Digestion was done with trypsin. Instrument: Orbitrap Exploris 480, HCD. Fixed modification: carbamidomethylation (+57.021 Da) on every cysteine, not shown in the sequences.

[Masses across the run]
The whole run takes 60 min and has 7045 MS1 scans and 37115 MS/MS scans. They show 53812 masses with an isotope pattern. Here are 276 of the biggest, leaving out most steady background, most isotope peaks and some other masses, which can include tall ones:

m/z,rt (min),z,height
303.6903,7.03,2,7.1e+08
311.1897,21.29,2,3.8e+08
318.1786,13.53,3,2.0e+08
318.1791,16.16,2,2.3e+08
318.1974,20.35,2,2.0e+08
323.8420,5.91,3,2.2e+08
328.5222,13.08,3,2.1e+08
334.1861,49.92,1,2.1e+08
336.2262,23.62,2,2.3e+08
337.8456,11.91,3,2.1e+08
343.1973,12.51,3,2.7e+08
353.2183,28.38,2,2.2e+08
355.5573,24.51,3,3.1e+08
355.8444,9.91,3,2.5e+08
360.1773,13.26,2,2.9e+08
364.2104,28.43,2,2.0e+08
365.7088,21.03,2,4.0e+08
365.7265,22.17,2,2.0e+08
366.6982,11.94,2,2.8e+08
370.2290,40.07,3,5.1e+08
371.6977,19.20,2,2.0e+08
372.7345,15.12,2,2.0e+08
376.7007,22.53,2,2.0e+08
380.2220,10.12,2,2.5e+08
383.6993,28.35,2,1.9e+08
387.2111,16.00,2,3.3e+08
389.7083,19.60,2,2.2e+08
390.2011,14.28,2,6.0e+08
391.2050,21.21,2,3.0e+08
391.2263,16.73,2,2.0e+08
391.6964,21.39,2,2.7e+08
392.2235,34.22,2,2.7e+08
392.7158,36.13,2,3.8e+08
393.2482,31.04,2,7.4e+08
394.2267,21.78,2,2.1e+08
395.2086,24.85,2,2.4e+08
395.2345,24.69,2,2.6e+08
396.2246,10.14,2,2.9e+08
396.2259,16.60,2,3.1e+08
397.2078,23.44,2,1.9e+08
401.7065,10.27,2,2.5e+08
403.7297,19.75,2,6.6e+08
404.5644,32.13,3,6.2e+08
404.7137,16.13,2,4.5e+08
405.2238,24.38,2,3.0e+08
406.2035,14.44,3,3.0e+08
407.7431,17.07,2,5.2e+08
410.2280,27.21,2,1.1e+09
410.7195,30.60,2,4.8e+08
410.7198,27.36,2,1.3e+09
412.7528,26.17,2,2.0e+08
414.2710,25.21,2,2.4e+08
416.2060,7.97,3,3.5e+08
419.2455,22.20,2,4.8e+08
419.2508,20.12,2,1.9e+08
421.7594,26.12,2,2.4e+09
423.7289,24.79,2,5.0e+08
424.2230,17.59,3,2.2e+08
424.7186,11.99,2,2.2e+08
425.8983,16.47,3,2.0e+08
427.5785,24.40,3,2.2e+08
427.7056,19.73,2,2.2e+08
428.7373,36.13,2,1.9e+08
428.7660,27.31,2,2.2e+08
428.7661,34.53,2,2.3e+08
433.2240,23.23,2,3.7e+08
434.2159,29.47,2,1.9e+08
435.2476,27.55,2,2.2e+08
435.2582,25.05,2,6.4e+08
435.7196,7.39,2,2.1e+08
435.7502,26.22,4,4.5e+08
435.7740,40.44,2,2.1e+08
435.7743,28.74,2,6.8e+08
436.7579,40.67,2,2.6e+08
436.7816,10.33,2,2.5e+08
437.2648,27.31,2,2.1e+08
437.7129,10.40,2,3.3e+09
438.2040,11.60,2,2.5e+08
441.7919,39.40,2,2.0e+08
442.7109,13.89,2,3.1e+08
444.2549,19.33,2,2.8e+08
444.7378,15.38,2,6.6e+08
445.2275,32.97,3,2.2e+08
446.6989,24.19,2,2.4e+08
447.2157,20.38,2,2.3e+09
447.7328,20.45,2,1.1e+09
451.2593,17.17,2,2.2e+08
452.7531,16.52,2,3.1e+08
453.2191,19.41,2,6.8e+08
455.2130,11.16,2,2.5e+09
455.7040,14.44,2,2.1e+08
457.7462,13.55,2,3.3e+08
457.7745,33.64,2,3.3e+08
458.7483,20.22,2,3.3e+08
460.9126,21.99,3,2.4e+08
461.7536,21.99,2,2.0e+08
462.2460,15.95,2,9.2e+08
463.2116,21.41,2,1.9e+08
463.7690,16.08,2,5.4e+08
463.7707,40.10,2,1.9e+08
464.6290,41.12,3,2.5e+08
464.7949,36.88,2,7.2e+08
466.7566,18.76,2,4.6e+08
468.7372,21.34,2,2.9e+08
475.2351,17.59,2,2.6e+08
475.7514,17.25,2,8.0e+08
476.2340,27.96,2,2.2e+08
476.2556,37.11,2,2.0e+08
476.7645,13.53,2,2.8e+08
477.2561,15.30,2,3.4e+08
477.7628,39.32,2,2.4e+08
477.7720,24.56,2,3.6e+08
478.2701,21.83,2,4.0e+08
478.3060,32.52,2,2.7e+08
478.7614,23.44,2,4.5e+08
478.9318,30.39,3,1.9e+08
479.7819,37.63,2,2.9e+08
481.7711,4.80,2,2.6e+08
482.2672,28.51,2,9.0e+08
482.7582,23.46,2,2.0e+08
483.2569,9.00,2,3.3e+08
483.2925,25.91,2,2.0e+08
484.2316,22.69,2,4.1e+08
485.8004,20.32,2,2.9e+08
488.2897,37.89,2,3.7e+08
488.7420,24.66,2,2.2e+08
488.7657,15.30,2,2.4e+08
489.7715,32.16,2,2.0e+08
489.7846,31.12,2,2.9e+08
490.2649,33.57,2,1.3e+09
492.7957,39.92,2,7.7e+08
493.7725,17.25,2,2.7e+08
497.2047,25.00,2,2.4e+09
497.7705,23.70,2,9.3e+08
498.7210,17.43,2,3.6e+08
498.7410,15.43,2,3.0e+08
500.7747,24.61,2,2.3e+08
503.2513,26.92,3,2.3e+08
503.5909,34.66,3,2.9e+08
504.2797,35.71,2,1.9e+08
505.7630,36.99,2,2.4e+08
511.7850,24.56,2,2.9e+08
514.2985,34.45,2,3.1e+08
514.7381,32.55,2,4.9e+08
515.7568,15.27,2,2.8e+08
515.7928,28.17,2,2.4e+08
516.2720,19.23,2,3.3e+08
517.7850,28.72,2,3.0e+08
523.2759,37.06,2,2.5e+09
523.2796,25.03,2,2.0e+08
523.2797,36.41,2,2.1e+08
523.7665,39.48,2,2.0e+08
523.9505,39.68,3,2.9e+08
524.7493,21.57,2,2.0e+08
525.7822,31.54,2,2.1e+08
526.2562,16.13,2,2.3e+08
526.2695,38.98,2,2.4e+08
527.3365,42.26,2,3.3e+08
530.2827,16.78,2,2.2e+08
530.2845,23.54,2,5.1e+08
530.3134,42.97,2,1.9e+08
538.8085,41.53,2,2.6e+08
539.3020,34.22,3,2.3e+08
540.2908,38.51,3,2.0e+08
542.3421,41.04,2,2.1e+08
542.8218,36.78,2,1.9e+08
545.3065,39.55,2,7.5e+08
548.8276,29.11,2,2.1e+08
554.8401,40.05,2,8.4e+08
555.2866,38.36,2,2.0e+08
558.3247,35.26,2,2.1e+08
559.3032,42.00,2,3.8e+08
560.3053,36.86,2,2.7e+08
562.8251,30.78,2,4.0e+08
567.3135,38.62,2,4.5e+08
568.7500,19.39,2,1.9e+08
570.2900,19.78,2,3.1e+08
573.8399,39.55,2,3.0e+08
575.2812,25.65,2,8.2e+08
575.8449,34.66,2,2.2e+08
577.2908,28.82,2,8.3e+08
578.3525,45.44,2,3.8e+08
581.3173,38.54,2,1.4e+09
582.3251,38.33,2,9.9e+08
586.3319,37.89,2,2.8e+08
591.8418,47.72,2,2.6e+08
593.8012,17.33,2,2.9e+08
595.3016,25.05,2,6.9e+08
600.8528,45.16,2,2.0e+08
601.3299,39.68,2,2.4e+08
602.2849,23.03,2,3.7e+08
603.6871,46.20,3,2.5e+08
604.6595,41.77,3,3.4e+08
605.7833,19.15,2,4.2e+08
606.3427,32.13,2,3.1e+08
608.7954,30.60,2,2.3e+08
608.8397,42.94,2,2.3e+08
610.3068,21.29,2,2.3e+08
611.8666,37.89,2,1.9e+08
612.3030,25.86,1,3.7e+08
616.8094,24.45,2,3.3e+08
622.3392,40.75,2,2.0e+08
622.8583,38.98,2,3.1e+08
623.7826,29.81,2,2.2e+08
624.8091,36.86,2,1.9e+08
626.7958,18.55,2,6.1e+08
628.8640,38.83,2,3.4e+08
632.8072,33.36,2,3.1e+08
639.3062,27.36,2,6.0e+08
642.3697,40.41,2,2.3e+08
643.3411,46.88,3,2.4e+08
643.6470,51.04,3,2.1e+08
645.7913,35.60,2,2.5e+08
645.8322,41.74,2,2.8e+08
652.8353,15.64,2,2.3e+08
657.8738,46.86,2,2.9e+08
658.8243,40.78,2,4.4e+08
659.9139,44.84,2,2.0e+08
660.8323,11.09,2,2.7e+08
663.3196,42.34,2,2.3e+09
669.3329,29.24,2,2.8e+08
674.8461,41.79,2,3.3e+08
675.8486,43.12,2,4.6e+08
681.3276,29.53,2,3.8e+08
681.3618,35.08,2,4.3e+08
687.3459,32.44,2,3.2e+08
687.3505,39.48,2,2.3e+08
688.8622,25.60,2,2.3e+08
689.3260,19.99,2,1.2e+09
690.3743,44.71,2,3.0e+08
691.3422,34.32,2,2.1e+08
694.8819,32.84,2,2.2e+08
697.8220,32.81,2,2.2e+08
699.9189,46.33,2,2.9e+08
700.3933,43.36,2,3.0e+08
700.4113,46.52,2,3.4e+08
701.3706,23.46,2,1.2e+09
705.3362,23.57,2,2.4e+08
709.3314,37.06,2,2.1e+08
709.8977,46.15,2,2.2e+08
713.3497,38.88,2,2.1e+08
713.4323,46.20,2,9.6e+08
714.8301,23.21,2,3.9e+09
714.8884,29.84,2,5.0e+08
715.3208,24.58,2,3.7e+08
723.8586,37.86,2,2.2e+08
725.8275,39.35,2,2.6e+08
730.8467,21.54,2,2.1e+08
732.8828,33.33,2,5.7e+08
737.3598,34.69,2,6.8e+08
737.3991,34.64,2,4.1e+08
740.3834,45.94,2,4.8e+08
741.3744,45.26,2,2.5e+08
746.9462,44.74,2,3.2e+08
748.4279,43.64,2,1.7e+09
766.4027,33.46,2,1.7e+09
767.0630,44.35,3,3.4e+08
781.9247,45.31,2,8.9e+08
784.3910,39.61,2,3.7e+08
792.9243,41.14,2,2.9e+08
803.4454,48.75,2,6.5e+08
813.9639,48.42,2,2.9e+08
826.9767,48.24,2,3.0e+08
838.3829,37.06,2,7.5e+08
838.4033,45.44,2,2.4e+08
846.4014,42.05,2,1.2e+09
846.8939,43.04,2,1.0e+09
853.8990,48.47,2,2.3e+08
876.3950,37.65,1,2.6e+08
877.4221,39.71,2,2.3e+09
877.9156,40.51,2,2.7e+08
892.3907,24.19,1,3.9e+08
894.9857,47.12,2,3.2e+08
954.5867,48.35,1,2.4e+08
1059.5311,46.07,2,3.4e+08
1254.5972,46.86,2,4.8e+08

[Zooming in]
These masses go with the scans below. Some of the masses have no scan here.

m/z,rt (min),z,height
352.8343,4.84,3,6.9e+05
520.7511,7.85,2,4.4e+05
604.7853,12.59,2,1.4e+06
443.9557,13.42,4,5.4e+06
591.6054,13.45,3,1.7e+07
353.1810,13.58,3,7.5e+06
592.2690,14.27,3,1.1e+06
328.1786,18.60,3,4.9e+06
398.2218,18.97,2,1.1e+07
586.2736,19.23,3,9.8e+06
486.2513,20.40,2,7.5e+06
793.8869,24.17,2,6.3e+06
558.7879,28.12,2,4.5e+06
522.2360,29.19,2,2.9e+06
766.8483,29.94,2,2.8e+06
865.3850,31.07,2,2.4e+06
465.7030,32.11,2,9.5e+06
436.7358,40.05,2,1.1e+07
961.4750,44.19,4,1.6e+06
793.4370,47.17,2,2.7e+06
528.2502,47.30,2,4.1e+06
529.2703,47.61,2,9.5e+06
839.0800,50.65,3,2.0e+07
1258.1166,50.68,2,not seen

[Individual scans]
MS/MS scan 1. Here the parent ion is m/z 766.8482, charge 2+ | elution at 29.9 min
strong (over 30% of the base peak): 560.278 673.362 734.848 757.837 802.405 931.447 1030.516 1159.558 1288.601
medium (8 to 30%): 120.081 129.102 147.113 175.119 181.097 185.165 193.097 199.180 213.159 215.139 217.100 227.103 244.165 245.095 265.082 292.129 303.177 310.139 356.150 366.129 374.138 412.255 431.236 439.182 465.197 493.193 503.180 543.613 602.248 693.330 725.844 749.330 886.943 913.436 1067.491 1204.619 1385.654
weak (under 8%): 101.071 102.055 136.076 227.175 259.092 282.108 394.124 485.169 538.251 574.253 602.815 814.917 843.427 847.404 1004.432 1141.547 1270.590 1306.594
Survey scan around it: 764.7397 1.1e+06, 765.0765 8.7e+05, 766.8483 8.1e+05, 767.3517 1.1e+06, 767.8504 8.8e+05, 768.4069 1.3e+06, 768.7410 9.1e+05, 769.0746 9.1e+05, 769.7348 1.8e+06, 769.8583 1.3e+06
Leading candidate: M(ox)PEEVEELEQQR [0.99]
Fragment annotation: 175.119 is y1 | 303.177 is y2 | 431.236 is y3 | 560.278 is y4 | 673.362 is y5 | 802.405 is y6 | 931.447 is y7 | 1030.516 is y8 | 1159.558 is y9 | 1288.601 is y10 | 1385.654 is y11 | 693.330 is y11^2 | 245.095 is b2 | 374.138 is b3 | 503.180 is b4 | 602.248 is b5 | 913.436 is y7-H2O | 1141.547 is y9-H2O | 1270.590 is y10-H2O | 181.097 is b2-CH4SO | 310.139 is b3-CH4SO | 439.182 is b4-CH4SO | 485.169 is b4-H2O | 538.251 is b5-CH4SO | 217.100 is a2 | 574.253 is a5 | 734.848 is prec-CH4SO^2 | 757.837 is prec-H2O^2 | 227.103 is int(PE) | 259.092 is int(EE) | 101.071 is imm(Q) | 102.055 is imm(E)

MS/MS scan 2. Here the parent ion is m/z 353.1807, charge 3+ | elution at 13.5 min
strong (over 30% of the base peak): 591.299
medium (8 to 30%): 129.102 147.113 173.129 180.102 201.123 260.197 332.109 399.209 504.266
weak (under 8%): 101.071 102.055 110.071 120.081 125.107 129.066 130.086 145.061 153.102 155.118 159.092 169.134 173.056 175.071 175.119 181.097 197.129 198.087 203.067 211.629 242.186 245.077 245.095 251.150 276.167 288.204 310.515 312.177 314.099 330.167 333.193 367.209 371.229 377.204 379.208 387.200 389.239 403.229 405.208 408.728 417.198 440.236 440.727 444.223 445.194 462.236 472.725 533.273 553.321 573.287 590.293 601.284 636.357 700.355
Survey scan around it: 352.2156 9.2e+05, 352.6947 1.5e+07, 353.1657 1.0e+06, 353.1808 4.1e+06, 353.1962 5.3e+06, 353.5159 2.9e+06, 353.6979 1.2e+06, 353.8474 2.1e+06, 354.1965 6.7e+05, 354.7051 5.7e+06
Leading candidate: IM(ox)PM(ox)LQHR [0.90]
Fragment annotation: 175.119 is y1 | 312.177 is y2 | 440.236 is y3 | 553.321 is y4 | 700.355 is y5 | 399.209 is y6^2 | 472.725 is y7^2 | 636.357 is y5-CH4SO | 367.209 is y6-CH4SO^2 | 440.727 is y7-CH4SO^2 | 197.129 is b2-CH4SO | 101.071 is imm(Q) | 110.071 is imm(H)

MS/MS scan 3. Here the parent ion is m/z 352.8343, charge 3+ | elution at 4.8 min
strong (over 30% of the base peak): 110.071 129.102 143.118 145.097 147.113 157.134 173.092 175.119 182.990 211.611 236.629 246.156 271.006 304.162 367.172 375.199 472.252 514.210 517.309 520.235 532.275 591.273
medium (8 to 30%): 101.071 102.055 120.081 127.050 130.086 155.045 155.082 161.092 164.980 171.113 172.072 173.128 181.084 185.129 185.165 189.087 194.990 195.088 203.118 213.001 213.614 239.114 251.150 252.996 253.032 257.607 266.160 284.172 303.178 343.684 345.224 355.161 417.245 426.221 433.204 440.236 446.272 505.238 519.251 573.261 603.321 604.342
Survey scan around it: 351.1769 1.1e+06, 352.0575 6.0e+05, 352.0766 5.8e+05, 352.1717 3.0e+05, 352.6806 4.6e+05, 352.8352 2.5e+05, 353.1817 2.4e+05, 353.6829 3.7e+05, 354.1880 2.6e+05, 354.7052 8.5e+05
Leading candidate: THAGM(ox)APEAR [0.99]
Fragment annotation: 175.119 is y1 | 246.156 is y2 | 375.199 is y3 | 472.252 is y4 | 236.629 is y4^2 | 239.114 is b2 | 367.172 is b4 | 514.210 is b5 | 257.607 is b5^2 | 102.055 is imm(E) | 110.071 is imm(H)

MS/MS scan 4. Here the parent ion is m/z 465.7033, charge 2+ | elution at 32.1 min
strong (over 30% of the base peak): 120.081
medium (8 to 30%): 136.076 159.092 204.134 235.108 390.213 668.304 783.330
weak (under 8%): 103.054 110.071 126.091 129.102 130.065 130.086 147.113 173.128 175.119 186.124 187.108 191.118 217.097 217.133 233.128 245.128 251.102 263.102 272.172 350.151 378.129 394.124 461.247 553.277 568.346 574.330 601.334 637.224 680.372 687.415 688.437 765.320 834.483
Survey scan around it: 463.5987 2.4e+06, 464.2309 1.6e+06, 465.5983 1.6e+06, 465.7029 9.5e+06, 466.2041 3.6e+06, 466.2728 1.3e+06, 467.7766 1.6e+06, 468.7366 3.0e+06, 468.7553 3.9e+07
Leading candidate: FDDYWGK [0.99]
Fragment annotation: 147.113 is y1 | 204.134 is y2 | 390.213 is y3 | 553.277 is y4 | 668.304 is y5 | 783.330 is y6 | 263.102 is b2 | 378.129 is b3 | 129.102 is y1-H2O | 130.086 is y1-NH3 | 186.124 is y2-H2O | 187.108 is y2-NH3 | 765.320 is y6-H2O | 235.108 is a2 | 350.151 is int(YW) | 394.124 is int(DDY) | 120.081 is imm(F) | 136.076 is imm(Y) | 159.092 is imm(W)

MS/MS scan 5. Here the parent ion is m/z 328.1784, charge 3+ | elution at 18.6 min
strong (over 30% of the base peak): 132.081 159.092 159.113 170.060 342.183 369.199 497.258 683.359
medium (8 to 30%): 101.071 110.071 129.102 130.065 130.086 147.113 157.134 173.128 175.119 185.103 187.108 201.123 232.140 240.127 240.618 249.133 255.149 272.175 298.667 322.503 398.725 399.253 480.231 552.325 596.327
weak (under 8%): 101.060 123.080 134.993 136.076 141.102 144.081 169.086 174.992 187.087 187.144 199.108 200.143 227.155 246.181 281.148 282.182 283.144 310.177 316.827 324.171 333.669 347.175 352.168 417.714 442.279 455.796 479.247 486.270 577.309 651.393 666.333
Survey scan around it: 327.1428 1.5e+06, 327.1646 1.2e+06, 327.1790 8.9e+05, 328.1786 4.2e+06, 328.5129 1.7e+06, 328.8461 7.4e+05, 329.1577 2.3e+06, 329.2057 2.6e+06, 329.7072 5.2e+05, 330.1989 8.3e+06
Leading candidate: WISVQHGR [0.99]
Fragment annotation: 175.119 is y1 | 232.140 is y2 | 369.199 is y3 | 185.103 is y3^2 | 497.258 is y4 | 249.133 is y4^2 | 596.327 is y5 | 298.667 is y5^2 | 683.359 is y6 | 342.183 is y6^2 | 398.725 is y7^2 | 486.270 is b4 | 479.247 is y4-H2O | 480.231 is y4-NH3 | 240.618 is y4-NH3^2 | 666.333 is y6-NH3 | 333.669 is y6-NH3^2 | 272.175 is a2 | 322.503 is prec-NH3^3 | 159.113 is int(SV-CO) | 173.128 is int(IS-CO) | 187.108 is int(SV) | 201.123 is int(IS) | 101.071 is imm(Q) | 110.071 is imm(H) | 159.092 is imm(W)

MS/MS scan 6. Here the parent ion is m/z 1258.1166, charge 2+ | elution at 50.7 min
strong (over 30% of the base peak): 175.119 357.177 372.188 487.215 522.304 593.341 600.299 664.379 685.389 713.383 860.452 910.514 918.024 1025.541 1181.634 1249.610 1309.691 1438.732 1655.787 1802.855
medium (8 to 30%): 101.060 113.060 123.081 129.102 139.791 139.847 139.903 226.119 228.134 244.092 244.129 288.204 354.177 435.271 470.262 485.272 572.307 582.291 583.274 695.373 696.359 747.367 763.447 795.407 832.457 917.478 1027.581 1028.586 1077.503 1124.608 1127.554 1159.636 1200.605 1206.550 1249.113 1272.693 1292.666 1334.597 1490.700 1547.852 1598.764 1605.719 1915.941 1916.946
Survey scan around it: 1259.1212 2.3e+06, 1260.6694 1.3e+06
Leading candidate: DKQDLIFGCEQGVDFVAASFIR [0.99]
Fragment annotation: 175.119 is y1 | 288.204 is y2 | 435.271 is y3 | 522.304 is y4 | 593.341 is y5 | 664.379 is y6 | 763.447 is y7 | 910.514 is y8 | 1025.541 is y9 | 1124.608 is y10 | 1181.634 is y11 | 1309.691 is y12 | 1438.732 is y13 | 1598.764 is y14 | 1655.787 is y15 | 1802.855 is y16 | 1915.941 is y17 | 1200.605 is y21^2 | 244.129 is b2 | 372.188 is b3 | 487.215 is b4 | 600.299 is b5 | 713.383 is b6 | 860.452 is b7 | 917.478 is b8 | 1077.503 is b9 | 1206.550 is b10 | 1334.597 is b11 | 1490.700 is b13 | 1605.719 is b14 | 1292.666 is y12-NH3 | 1127.554 is y20-H2O^2 | 226.119 is b2-H2O | 354.177 is b3-H2O | 582.291 is b5-H2O | 583.274 is b5-NH3 | 695.373 is b6-H2O | 696.359 is b6-NH3 | 572.307 is a5 | 685.389 is a6 | 832.457 is a7 | 1249.113 is prec-H2O^2 | 1249.610 is prec-NH3^2 | 244.092 is int(QD) | 357.177 is int(QDL) | 470.262 is int(QDLI) | 485.272 is int(KQDL) | 1916.946 is y17+i

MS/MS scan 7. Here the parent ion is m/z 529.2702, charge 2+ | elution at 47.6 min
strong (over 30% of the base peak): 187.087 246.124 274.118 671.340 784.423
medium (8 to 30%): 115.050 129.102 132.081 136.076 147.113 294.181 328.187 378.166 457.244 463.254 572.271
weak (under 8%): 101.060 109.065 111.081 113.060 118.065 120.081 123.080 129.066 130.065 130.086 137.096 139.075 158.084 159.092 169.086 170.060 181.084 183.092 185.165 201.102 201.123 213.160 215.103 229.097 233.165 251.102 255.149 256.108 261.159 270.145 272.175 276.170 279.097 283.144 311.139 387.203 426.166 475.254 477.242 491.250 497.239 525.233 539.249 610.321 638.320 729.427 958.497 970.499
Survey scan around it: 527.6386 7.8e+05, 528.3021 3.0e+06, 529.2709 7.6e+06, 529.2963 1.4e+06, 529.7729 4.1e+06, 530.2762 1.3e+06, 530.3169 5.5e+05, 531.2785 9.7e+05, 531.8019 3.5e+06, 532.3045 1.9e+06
Leading candidate: SWLVDYFK [0.99]
Fragment annotation: 147.113 is y1 | 294.181 is y2 | 457.244 is y3 | 572.271 is y4 | 671.340 is y5 | 784.423 is y6 | 970.499 is y7 | 274.118 is b2 | 387.203 is b3 | 129.102 is y1-H2O | 130.086 is y1-NH3 | 276.170 is y2-H2O | 477.242 is y7-NH3^2 | 256.108 is b2-H2O | 246.124 is a2 | 185.165 is int(LV-CO) | 213.160 is int(LV) | 215.103 is int(VD) | 251.102 is int(DY-CO) | 279.097 is int(DY) | 283.144 is int(YF-CO) | 311.139 is int(YF) | 328.187 is int(LVD) | 378.166 is int(VDY) | 426.166 is int(DYF) | 491.250 is int(LVDY) | 525.233 is int(VDYF) | 120.081 is imm(F) | 136.076 is imm(Y) | 159.092 is imm(W)

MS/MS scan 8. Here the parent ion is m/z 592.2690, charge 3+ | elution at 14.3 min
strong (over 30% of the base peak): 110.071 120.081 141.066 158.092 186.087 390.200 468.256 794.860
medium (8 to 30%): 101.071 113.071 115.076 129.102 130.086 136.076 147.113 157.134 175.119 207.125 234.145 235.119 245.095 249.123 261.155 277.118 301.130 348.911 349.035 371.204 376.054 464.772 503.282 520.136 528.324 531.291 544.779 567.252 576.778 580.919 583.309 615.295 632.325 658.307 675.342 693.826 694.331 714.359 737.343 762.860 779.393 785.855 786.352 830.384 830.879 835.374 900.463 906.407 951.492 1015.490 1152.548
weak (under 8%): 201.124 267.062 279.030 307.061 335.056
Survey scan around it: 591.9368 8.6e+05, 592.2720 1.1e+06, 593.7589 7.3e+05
Leading candidate: NAN(deam)SAYHDSVVM(ox)PHSK selected as M+1 [0.90]
Fragment annotation: 147.113 is y1 | 234.145 is y2 | 371.204 is y3 | 468.256 is y4 | 615.295 is y5 | 714.359 is y6 | 900.463 is y8 | 1015.490 is y9 | 1152.548 is y10 | 576.778 is y10^2 | 658.307 is y11^2 | 693.826 is y12^2 | 737.343 is y13^2 | 794.860 is y14^2 | 830.384 is y15^2 | 186.087 is b2 | 129.102 is y1-H2O | 130.086 is y1-NH3 | 951.492 is y9-CH4SO | 544.779 is y10-CH4SO^2 | 762.860 is y14-CH4SO^2 | 785.855 is y14-H2O^2 | 786.352 is y14-NH3^2 | 158.092 is a2 | 207.125 is int(PH-CO) | 235.119 is int(PH) | 245.095 is int(M(ox)P) | 301.130 is int(YH) | 110.071 is imm(H) | 136.076 is imm(Y) | 694.331 is y12^2+i | 830.879 is y15^2+i

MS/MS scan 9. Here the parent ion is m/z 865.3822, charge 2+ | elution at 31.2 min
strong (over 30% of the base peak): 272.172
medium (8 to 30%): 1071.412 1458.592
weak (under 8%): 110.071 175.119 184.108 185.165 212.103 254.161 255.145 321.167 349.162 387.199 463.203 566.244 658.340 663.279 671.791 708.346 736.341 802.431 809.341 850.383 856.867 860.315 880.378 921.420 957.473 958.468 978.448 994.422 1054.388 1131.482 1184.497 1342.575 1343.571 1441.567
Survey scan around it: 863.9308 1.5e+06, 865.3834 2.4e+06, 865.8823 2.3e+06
Leading candidate: (pyro)-QYLPNHNAGSYDDPR [0.99]
Fragment annotation: 175.119 is y1 | 272.172 is y2 | 387.199 is y3 | 809.341 is y7 | 880.378 is y8 | 994.422 is y9 | 1131.482 is y10 | 566.244 is y10^2 | 1342.575 is y12 | 671.791 is y12^2 | 736.341 is b6 | 850.383 is b7 | 921.420 is b8 | 978.448 is b9 | 1343.571 is b12 | 1458.592 is b13 | 254.161 is y2-H2O | 255.145 is y2-NH3 | 663.279 is b12-H2O^2 | 1441.567 is b13-NH3 | 708.346 is a6 | 856.867 is prec-NH3^2 | 184.108 is int(PN-CO) | 212.103 is int(PN) | 349.162 is int(PNH) | 463.203 is int(PNHN) | 110.071 is imm(H)

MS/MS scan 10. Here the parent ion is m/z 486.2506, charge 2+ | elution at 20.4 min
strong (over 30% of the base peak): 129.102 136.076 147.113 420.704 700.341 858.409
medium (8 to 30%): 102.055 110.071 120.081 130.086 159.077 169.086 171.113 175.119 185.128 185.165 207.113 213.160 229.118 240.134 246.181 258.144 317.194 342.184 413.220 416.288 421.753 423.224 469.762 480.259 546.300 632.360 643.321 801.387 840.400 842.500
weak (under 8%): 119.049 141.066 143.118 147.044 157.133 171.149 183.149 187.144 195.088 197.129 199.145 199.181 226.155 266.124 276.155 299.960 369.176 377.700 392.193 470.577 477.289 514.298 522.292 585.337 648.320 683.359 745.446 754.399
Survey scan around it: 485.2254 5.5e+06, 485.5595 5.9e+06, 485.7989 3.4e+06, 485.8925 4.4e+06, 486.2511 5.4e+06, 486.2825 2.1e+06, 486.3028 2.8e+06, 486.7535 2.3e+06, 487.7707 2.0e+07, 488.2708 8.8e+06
Leading candidate: IGTGYYAAR [0.99]
Fragment annotation: 175.119 is y1 | 317.194 is y3 | 480.259 is y4 | 643.321 is y5 | 700.341 is y6 | 801.387 is y7 | 858.409 is y8 | 171.113 is b2 | 392.193 is y7-H2O^2 | 840.400 is y8-H2O | 420.704 is y8-H2O^2 | 143.118 is a2 | 141.066 is int(GT-H2O) | 159.077 is int(GT) | 136.076 is imm(Y)
Probable co-eluting peptide: KPITDLGVK/2 at m/z 485.80, with 147.113 is y1 | 226.155 is b2 | 246.181 is y2 | 416.288 is y4 | 632.360 is y6 | 745.446 is y7 | 842.500 is y8

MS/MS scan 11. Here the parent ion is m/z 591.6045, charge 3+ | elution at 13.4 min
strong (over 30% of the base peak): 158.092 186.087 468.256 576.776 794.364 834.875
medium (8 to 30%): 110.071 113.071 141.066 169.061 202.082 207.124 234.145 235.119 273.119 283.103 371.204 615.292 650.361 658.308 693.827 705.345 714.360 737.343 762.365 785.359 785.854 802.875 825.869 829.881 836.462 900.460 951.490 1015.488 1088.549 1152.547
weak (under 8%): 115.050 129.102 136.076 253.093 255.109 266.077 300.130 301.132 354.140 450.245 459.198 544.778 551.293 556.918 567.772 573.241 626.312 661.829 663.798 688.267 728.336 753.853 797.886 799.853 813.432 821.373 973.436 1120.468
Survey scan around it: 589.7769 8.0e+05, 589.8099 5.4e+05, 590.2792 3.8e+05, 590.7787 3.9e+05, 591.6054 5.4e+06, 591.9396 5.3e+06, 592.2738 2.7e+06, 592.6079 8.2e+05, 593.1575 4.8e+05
Leading candidate: NANSAYHDSVVM(ox)PHSK [0.99]
Fragment annotation: 234.145 is y2 | 371.204 is y3 | 468.256 is y4 | 615.292 is y5 | 714.360 is y6 | 813.432 is y7 | 900.460 is y8 | 1015.488 is y9 | 1152.547 is y10 | 576.776 is y10^2 | 658.308 is y11^2 | 693.827 is y12^2 | 737.343 is y13^2 | 794.364 is y14^2 | 829.881 is y15^2 | 186.087 is b2 | 300.130 is b3 | 129.102 is y1-H2O | 450.245 is y4-H2O | 551.293 is y5-CH4SO | 650.361 is y6-CH4SO | 836.462 is y8-CH4SO | 951.490 is y9-CH4SO | 1088.549 is y10-CH4SO | 544.778 is y10-CH4SO^2 | 567.772 is y10-H2O^2 | 626.312 is y11-CH4SO^2 | 661.829 is y12-CH4SO^2 | 705.345 is y13-CH4SO^2 | 728.336 is y13-H2O^2 | 762.365 is y14-CH4SO^2 | 785.359 is y14-H2O^2 | 785.854 is y14-NH3^2 | 797.886 is y15-CH4SO^2 | 821.373 is y15-NH3^2 | 169.061 is b2-NH3 | 283.103 is b3-NH3 | 158.092 is a2 | 202.082 is int(NS) | 207.124 is int(PH-CO) | 235.119 is int(PH) | 253.093 is int(HD) | 255.109 is int(ANS-H2O) | 273.119 is int(ANS) | 301.132 is int(YH) | 459.198 is int(SAYH) | 110.071 is imm(H) | 136.076 is imm(Y)

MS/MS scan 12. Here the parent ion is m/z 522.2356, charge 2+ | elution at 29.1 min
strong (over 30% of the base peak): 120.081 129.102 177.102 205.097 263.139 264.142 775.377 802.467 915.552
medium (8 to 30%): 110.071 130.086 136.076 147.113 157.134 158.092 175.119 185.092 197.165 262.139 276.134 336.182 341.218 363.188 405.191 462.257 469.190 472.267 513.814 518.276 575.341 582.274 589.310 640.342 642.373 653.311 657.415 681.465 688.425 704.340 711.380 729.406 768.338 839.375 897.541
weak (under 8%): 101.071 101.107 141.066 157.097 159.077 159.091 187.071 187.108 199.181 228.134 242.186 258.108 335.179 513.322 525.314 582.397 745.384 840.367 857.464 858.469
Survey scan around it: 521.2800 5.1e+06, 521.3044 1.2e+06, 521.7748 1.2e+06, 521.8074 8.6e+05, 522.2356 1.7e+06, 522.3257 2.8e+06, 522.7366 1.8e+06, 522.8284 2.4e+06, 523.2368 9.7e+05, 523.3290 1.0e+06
Leading candidate: GFADAIM(ox)M(ox)R [0.99]
Fragment annotation: 175.119 is y1 | 469.190 is y3 | 582.274 is y4 | 653.311 is y5 | 768.338 is y6 | 839.375 is y7 | 205.097 is b2 | 276.134 is b3 | 158.092 is y1-NH3 | 405.191 is y3-CH4SO | 518.276 is y4-CH4SO | 589.310 is y5-CH4SO | 704.340 is y6-CH4SO | 775.377 is y7-CH4SO | 177.102 is a2 | 258.108 is int(ADA) | 120.081 is imm(F)
Probable co-eluting peptide: KLNLLVTDK/2 at m/z 522.33, with 147.113 is y1 | 242.186 is b2 | 262.139 is y2 | 363.188 is y3 | 462.257 is y4 | 575.341 is y5 | 582.397 is b5 | 681.465 is b6 | 688.425 is y6 | 802.467 is y7 | 897.541 is b8 | 915.552 is y8

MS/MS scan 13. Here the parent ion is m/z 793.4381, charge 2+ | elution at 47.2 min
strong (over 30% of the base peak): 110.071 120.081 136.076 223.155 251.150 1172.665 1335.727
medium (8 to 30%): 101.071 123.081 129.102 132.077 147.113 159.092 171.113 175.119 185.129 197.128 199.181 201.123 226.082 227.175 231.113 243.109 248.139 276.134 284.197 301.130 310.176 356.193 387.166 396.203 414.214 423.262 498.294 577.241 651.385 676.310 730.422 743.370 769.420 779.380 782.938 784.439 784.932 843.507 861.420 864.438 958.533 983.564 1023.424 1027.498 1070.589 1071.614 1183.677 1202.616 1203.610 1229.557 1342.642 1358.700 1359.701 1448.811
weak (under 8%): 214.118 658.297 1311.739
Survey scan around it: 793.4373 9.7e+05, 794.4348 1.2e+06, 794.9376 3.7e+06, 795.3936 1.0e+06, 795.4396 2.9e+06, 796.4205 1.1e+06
Leading candidate: HLYTLDLGALVAGSR [0.99]
Fragment annotation: 175.119 is y1 | 730.422 is y8 | 843.507 is y9 | 958.533 is y10 | 1071.614 is y11 | 1172.665 is y12 | 1335.727 is y13 | 1448.811 is y14 | 251.150 is b2 | 414.214 is b3 | 743.370 is b6 | 396.203 is b3-H2O | 223.155 is a2 | 784.439 is prec-H2O^2 | 784.932 is prec-NH3^2 | 171.113 is int(LG) | 185.129 is int(AL) | 284.197 is int(ALV) | 110.071 is imm(H) | 136.076 is imm(Y)

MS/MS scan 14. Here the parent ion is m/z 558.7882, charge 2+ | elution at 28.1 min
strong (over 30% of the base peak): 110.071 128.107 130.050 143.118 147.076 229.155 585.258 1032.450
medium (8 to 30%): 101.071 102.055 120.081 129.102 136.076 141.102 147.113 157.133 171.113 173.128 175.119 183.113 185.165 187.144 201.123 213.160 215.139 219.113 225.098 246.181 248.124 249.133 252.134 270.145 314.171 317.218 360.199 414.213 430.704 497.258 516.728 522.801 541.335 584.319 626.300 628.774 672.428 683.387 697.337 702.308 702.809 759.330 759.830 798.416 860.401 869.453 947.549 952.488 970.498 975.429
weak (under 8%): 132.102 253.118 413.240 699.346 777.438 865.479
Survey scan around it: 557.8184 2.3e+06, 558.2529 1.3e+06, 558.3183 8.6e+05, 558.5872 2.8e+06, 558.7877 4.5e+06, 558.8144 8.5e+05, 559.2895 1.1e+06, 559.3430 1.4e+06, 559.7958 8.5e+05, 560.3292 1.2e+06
Leading candidate: GIIYHVDATQ [0.99]
Fragment annotation: 147.076 is y1 | 248.124 is y2 | 171.113 is b2 | 584.319 is b5 | 683.387 is b6 | 798.416 is b7 | 869.453 is b8 | 970.498 is b9 | 130.050 is y1-NH3 | 952.488 is b9-H2O | 143.118 is a2 | 414.213 is int(IYH) | 101.071 is imm(Q) | 110.071 is imm(H) | 136.076 is imm(Y)

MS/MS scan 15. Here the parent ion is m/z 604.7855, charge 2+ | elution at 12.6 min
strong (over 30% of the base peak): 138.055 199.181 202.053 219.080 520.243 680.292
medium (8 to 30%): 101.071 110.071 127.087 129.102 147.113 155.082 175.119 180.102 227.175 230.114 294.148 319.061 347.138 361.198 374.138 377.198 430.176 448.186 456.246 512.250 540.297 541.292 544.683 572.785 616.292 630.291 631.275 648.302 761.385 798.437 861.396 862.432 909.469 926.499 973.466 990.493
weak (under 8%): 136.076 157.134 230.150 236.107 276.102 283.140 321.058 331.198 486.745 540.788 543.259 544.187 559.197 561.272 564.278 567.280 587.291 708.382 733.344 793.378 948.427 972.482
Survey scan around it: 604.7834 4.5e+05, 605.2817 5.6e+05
Leading candidate: AM(ox)QTLQPEM(ox)K [0.99]
Fragment annotation: 147.113 is y1 | 294.148 is y2 | 520.243 is y4 | 648.302 is y5 | 761.385 is y6 | 862.432 is y7 | 990.493 is y8 | 219.080 is b2 | 347.138 is b3 | 448.186 is b4 | 561.272 is b5 | 129.102 is y1-H2O | 230.150 is y2-CH4SO | 456.246 is y4-CH4SO | 630.291 is y5-H2O | 631.275 is y5-NH3 | 798.437 is y7-CH4SO | 926.499 is y8-CH4SO | 972.482 is y8-H2O | 973.466 is y8-NH3 | 486.745 is y8-H2O^2 | 155.082 is b2-CH4SO | 283.140 is b3-CH4SO | 430.176 is b4-H2O | 543.259 is b5-H2O | 572.785 is prec-CH4SO^2 | 374.138 is int(PEM(ox)) | 101.071 is imm(Q)

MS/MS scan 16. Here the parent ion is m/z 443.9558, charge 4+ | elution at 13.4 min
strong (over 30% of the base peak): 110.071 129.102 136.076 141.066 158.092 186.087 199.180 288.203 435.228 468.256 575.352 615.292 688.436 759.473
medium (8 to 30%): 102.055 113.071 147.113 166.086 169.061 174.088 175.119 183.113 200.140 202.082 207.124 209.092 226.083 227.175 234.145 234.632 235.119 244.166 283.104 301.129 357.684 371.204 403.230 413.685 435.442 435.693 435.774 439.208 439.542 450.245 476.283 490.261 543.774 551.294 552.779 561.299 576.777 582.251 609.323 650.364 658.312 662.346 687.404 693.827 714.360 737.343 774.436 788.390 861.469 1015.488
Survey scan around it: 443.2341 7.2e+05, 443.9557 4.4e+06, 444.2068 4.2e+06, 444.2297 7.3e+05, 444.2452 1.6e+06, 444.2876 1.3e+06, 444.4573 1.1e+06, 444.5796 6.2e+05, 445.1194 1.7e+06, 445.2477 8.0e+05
Same neutral mass as scan 11, in a different charge state and at about the same time. The peaks in common include that scan's y4, y5, y6, y9, y10^2, y11^2, y12^2 and y13^2.
Leading candidate: NANSAYHDSVVM(ox)PHSK [0.99]
Fragment annotation: 147.113 is y1 | 234.145 is y2 | 371.204 is y3 | 468.256 is y4 | 234.632 is y4^2 | 615.292 is y5 | 714.360 is y6 | 357.684 is y6^2 | 1015.488 is y9 | 576.777 is y10^2 | 658.312 is y11^2 | 439.208 is y11^3 | 693.827 is y12^2 | 737.343 is y13^2 | 186.087 is b2 | 129.102 is y1-H2O | 450.245 is y4-H2O | 551.294 is y5-CH4SO | 650.364 is y6-CH4SO | 169.061 is b2-NH3 | 283.104 is b3-NH3 | 158.092 is a2 | 110.071 is imm(H) | 136.076 is imm(Y) | 439.542 is y11^3+i
Probable co-eluting peptide: KAIVITSR/2 at m/z 444.29, with 175.119 is y1 | 200.140 is b2 | 476.283 is y4 | 575.352 is y5 | 688.436 is y6 | 759.473 is y7

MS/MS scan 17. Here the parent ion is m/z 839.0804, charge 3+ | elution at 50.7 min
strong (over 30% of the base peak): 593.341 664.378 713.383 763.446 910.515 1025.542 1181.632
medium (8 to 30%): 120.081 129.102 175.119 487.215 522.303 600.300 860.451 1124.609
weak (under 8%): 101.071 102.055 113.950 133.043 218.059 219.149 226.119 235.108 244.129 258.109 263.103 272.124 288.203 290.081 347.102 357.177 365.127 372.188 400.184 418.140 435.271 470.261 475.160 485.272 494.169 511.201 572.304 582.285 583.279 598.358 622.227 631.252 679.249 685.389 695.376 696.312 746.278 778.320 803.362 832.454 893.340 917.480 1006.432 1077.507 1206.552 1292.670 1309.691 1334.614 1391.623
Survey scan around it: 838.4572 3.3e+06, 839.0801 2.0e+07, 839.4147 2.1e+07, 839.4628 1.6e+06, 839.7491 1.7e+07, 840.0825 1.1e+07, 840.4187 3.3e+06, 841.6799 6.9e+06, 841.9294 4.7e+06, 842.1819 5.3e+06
The same neutral mass as scan 6, at another charge and at about the same time. Shared peaks include that scan's y5, y6, y7, y8, y9, y10, y11 and y12.
Leading candidate: DKQDLIFGCEQGVDFVAASFIR [0.99]
Fragment annotation: 175.119 is y1 | 288.203 is y2 | 435.271 is y3 | 522.303 is y4 | 593.341 is y5 | 664.378 is y6 | 763.446 is y7 | 910.515 is y8 | 1025.542 is y9 | 1124.609 is y10 | 1181.632 is y11 | 1309.691 is y12 | 244.129 is b2 | 372.188 is b3 | 487.215 is b4 | 600.300 is b5 | 713.383 is b6 | 860.451 is b7 | 917.480 is b8 | 1077.507 is b9 | 1206.552 is b10 | 1334.614 is b11 | 1391.623 is b12 | 696.312 is b12^2 | 803.362 is b14^2 | 1292.670 is y12-NH3 | 226.119 is b2-H2O | 235.108 is b4-H2O^2 | 582.285 is b5-H2O | 695.376 is b6-H2O | 572.304 is a5 | 685.389 is a6 | 832.454 is a7 | 218.059 is int(GC) | 258.109 is int(EQ) | 263.103 is int(DF) | 272.124 is int(GVD) | 290.081 is int(CE) | 347.102 is int(GCE) | 357.177 is int(QDL) | 365.127 is int(FGC) | 400.184 is int(QGVD) | 418.140 is int(CEQ) | 470.261 is int(QDLI) | 475.160 is int(GCEQ) | 485.272 is int(KQDL) | 494.169 is int(FGCE) | 101.071 is imm(Q) | 102.055 is imm(E) | 120.081 is imm(F) | 133.043 is imm(C(cam))

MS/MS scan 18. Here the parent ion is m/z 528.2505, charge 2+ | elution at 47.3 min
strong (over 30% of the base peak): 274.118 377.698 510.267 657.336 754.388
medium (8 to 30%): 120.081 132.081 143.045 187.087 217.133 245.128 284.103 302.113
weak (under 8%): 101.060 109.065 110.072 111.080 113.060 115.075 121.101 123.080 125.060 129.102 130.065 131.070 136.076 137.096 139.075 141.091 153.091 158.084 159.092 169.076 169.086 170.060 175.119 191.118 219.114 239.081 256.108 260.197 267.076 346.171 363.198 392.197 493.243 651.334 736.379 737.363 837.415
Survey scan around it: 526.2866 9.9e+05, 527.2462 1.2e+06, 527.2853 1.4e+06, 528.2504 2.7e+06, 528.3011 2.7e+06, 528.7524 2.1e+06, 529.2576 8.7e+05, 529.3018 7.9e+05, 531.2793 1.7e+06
Leading candidate: DWPFFSTR [0.99]
Fragment annotation: 175.119 is y1 | 363.198 is y3 | 510.267 is y4 | 657.336 is y5 | 754.388 is y6 | 377.698 is y6^2 | 302.113 is b2 | 346.171 is y3-NH3 | 493.243 is y4-NH3 | 736.379 is y6-H2O | 737.363 is y6-NH3 | 284.103 is b2-H2O | 274.118 is a2 | 217.133 is int(PF-CO) | 245.128 is int(PF) | 392.197 is int(PFF) | 120.081 is imm(F) | 159.092 is imm(W)

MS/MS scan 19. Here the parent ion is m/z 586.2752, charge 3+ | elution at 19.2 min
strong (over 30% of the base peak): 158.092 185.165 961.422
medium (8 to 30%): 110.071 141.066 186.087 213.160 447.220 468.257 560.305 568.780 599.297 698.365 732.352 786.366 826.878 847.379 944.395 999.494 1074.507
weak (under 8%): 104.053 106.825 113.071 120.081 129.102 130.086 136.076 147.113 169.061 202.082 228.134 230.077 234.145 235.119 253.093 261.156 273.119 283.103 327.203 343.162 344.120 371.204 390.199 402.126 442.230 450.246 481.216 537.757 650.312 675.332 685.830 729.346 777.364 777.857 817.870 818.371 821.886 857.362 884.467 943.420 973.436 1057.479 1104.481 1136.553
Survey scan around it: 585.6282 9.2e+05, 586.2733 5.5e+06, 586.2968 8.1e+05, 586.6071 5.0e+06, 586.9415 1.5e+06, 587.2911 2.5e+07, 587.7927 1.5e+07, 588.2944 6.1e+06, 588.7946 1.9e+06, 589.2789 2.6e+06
Relative to scan 11, the neutral mass is about 15.99 Da lighter. Shared peaks include scan 11's b2, y2, y3 and y4. Moved by the same mass: scan 11's y5 to 599.297, y6 to 698.365, y8 to 884.467, y9 to 999.494, y10 to 1136.553.
Leading candidate: NANSAYHDSVVMPHSK [0.99]
Fragment annotation: 147.113 is y1 | 234.145 is y2 | 371.204 is y3 | 468.257 is y4 | 599.297 is y5 | 698.365 is y6 | 884.467 is y8 | 999.494 is y9 | 1136.553 is y10 | 568.780 is y10^2 | 650.312 is y11^2 | 685.830 is y12^2 | 729.346 is y13^2 | 786.366 is y14^2 | 821.886 is y15^2 | 186.087 is b2 | 129.102 is y1-H2O | 130.086 is y1-NH3 | 450.246 is y4-H2O | 777.364 is y14-H2O^2 | 777.857 is y14-NH3^2 | 169.061 is b2-NH3 | 283.103 is b3-NH3 | 158.092 is a2 | 273.119 is int(ANS) | 104.053 is imm(M) | 110.071 is imm(H) | 136.076 is imm(Y)

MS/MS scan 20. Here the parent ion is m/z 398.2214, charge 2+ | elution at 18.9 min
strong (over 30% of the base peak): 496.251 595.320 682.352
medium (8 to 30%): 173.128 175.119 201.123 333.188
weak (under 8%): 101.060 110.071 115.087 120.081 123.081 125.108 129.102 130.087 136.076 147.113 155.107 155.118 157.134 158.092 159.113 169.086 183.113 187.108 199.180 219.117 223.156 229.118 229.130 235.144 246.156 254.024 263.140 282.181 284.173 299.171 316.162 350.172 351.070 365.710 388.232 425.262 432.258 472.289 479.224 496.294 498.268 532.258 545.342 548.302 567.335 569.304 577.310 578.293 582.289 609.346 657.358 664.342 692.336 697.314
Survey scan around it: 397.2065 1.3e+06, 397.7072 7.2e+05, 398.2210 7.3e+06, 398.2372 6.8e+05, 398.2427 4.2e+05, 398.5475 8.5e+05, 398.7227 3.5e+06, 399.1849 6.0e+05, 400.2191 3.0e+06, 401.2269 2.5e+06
Leading candidate: ISVYSAR [0.95]
Fragment annotation: 175.119 is y1 | 246.156 is y2 | 333.188 is y3 | 496.251 is y4 | 595.320 is y5 | 682.352 is y6 | 201.123 is b2 | 158.092 is y1-NH3 | 229.130 is y2-NH3 | 316.162 is y3-NH3 | 479.224 is y4-NH3 | 577.310 is y5-H2O | 578.293 is y5-NH3 | 664.342 is y6-H2O | 183.113 is b2-H2O | 282.181 is b3-H2O | 173.128 is a2 | 159.113 is int(SV-CO) | 187.108 is int(SV) | 235.144 is int(VY-CO) | 263.140 is int(VY) | 350.172 is int(SVY) | 136.076 is imm(Y)

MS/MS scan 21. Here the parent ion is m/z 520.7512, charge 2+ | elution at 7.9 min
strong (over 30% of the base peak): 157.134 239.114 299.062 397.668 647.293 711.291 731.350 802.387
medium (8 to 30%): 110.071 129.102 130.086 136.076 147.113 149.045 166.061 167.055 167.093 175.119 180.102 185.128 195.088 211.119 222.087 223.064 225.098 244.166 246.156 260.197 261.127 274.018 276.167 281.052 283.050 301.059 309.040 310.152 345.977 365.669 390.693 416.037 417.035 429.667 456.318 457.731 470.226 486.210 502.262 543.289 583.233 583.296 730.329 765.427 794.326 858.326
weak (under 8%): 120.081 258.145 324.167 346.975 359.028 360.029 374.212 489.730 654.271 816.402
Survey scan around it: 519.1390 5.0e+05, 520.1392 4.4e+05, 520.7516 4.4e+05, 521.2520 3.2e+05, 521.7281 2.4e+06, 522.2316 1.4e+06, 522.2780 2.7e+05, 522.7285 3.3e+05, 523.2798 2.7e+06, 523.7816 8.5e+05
Against scan 3, the neutral mass is about 15.99 Da lighter. Recurring here: scan 3's b2, y1 and y2.
Leading candidate: THAGMAPEAR [0.99]
Fragment annotation: 175.119 is y1 | 246.156 is y2 | 543.289 is y5 | 731.350 is y7 | 802.387 is y8 | 470.226 is y9^2 | 239.114 is b2 | 310.152 is b3 | 211.119 is a2 | 110.071 is imm(H)

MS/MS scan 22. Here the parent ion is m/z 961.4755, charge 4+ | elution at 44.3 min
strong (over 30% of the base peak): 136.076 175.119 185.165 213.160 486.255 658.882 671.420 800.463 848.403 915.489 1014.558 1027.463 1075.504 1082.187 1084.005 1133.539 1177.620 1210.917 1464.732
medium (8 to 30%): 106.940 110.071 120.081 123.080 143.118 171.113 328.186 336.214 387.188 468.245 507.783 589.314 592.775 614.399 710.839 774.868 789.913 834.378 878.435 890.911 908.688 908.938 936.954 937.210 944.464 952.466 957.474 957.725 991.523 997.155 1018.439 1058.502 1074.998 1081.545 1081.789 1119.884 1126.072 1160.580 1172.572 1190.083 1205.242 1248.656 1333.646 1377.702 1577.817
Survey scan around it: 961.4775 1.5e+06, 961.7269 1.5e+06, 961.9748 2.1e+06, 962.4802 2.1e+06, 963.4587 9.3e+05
Leading candidate: VLDSAIANAAHNYDHTDASSLVISEAYVDEGPTLKR [0.99]
Fragment annotation: 175.119 is y1 | 614.399 is y5 | 671.420 is y6 | 336.214 is y6^2 | 800.463 is y7 | 915.489 is y8 | 1014.558 is y9 | 507.783 is y9^2 | 1177.620 is y10 | 589.314 is y10^2 | 1248.656 is y11 | 1377.702 is y12 | 1464.732 is y13 | 1577.817 is y14 | 1126.072 is y21^2 | 1058.502 is y29^3 | 1082.187 is y30^3 | 1119.884 is y31^3 | 1172.572 is y33^3 | 1210.917 is y34^3 | 213.160 is b2 | 328.186 is b3 | 486.255 is b5 | 1027.463 is b20^2 | 1084.005 is b21^2 | 1133.539 is b22^2 | 1190.083 is b23^2 | 1333.646 is b26^2 | 468.245 is b5-H2O | 1160.580 is b12-NH3 | 1074.998 is b21-H2O^2 | 185.165 is a2 | 387.188 is int(LDSA) | 110.071 is imm(H) | 136.076 is imm(Y) | 1075.504 is b21-H2O^2+i

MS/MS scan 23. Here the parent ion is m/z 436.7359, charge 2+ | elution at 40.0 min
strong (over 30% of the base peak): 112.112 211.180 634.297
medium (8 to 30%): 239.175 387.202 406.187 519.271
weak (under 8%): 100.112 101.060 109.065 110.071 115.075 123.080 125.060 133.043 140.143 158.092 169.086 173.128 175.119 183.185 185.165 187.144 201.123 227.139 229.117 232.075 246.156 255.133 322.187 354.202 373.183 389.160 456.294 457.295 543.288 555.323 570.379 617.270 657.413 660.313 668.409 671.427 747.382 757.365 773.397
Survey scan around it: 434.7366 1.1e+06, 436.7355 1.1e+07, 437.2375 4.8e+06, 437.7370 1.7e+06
Leading candidate: (+26)-VLDICAR [0.75]
Fragment annotation: 175.119 is y1 | 246.156 is y2 | 406.187 is y3 | 519.271 is y4 | 634.297 is y5 | 747.382 is y6 | 239.175 is b2 | 354.202 is b3 | 158.092 is y1-NH3 | 389.160 is y3-NH3 | 617.270 is y5-NH3 | 211.180 is a2 | 201.123 is int(LD-CO) | 229.117 is int(LD) | 232.075 is int(CA) | 133.043 is imm(C(cam))

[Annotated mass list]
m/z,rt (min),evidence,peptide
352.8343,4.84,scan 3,THAGM(ox)APEAR
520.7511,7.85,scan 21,THAGMAPEAR
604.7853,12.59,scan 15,AM(ox)QTLQPEM(ox)K
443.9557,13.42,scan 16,NANSAYHDSVVM(ox)PHSK
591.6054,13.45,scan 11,NANSAYHDSVVM(ox)PHSK
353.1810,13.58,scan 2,IM(ox)PM(ox)LQHR
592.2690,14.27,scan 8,NAN(deam)SAYHDSVVM(ox)PHSK selected as M+1
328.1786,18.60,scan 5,WISVQHGR
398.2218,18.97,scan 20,ISVYSAR
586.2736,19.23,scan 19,NANSAYHDSVVMPHSK
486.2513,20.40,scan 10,IGTGYYAAR
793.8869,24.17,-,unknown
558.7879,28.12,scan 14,GIIYHVDATQ
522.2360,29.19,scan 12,GFADAIM(ox)M(ox)R
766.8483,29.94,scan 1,M(ox)PEEVEELEQQR
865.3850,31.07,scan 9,(pyro)-QYLPNHNAGSYDDPR
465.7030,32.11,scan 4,FDDYWGK
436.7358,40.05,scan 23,(+26)-VLDICAR (uncertain)
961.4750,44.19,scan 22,VLDSAIANAAHNYDHTDASSLVISEAYVDEGPTLKR
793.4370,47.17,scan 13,HLYTLDLGALVAGSR
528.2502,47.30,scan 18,DWPFFSTR
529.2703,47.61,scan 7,SWLVDYFK
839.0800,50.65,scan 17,DKQDLIFGCEQGVDFVAASFIR
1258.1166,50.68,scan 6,DKQDLIFGCEQGVDFVAASFIR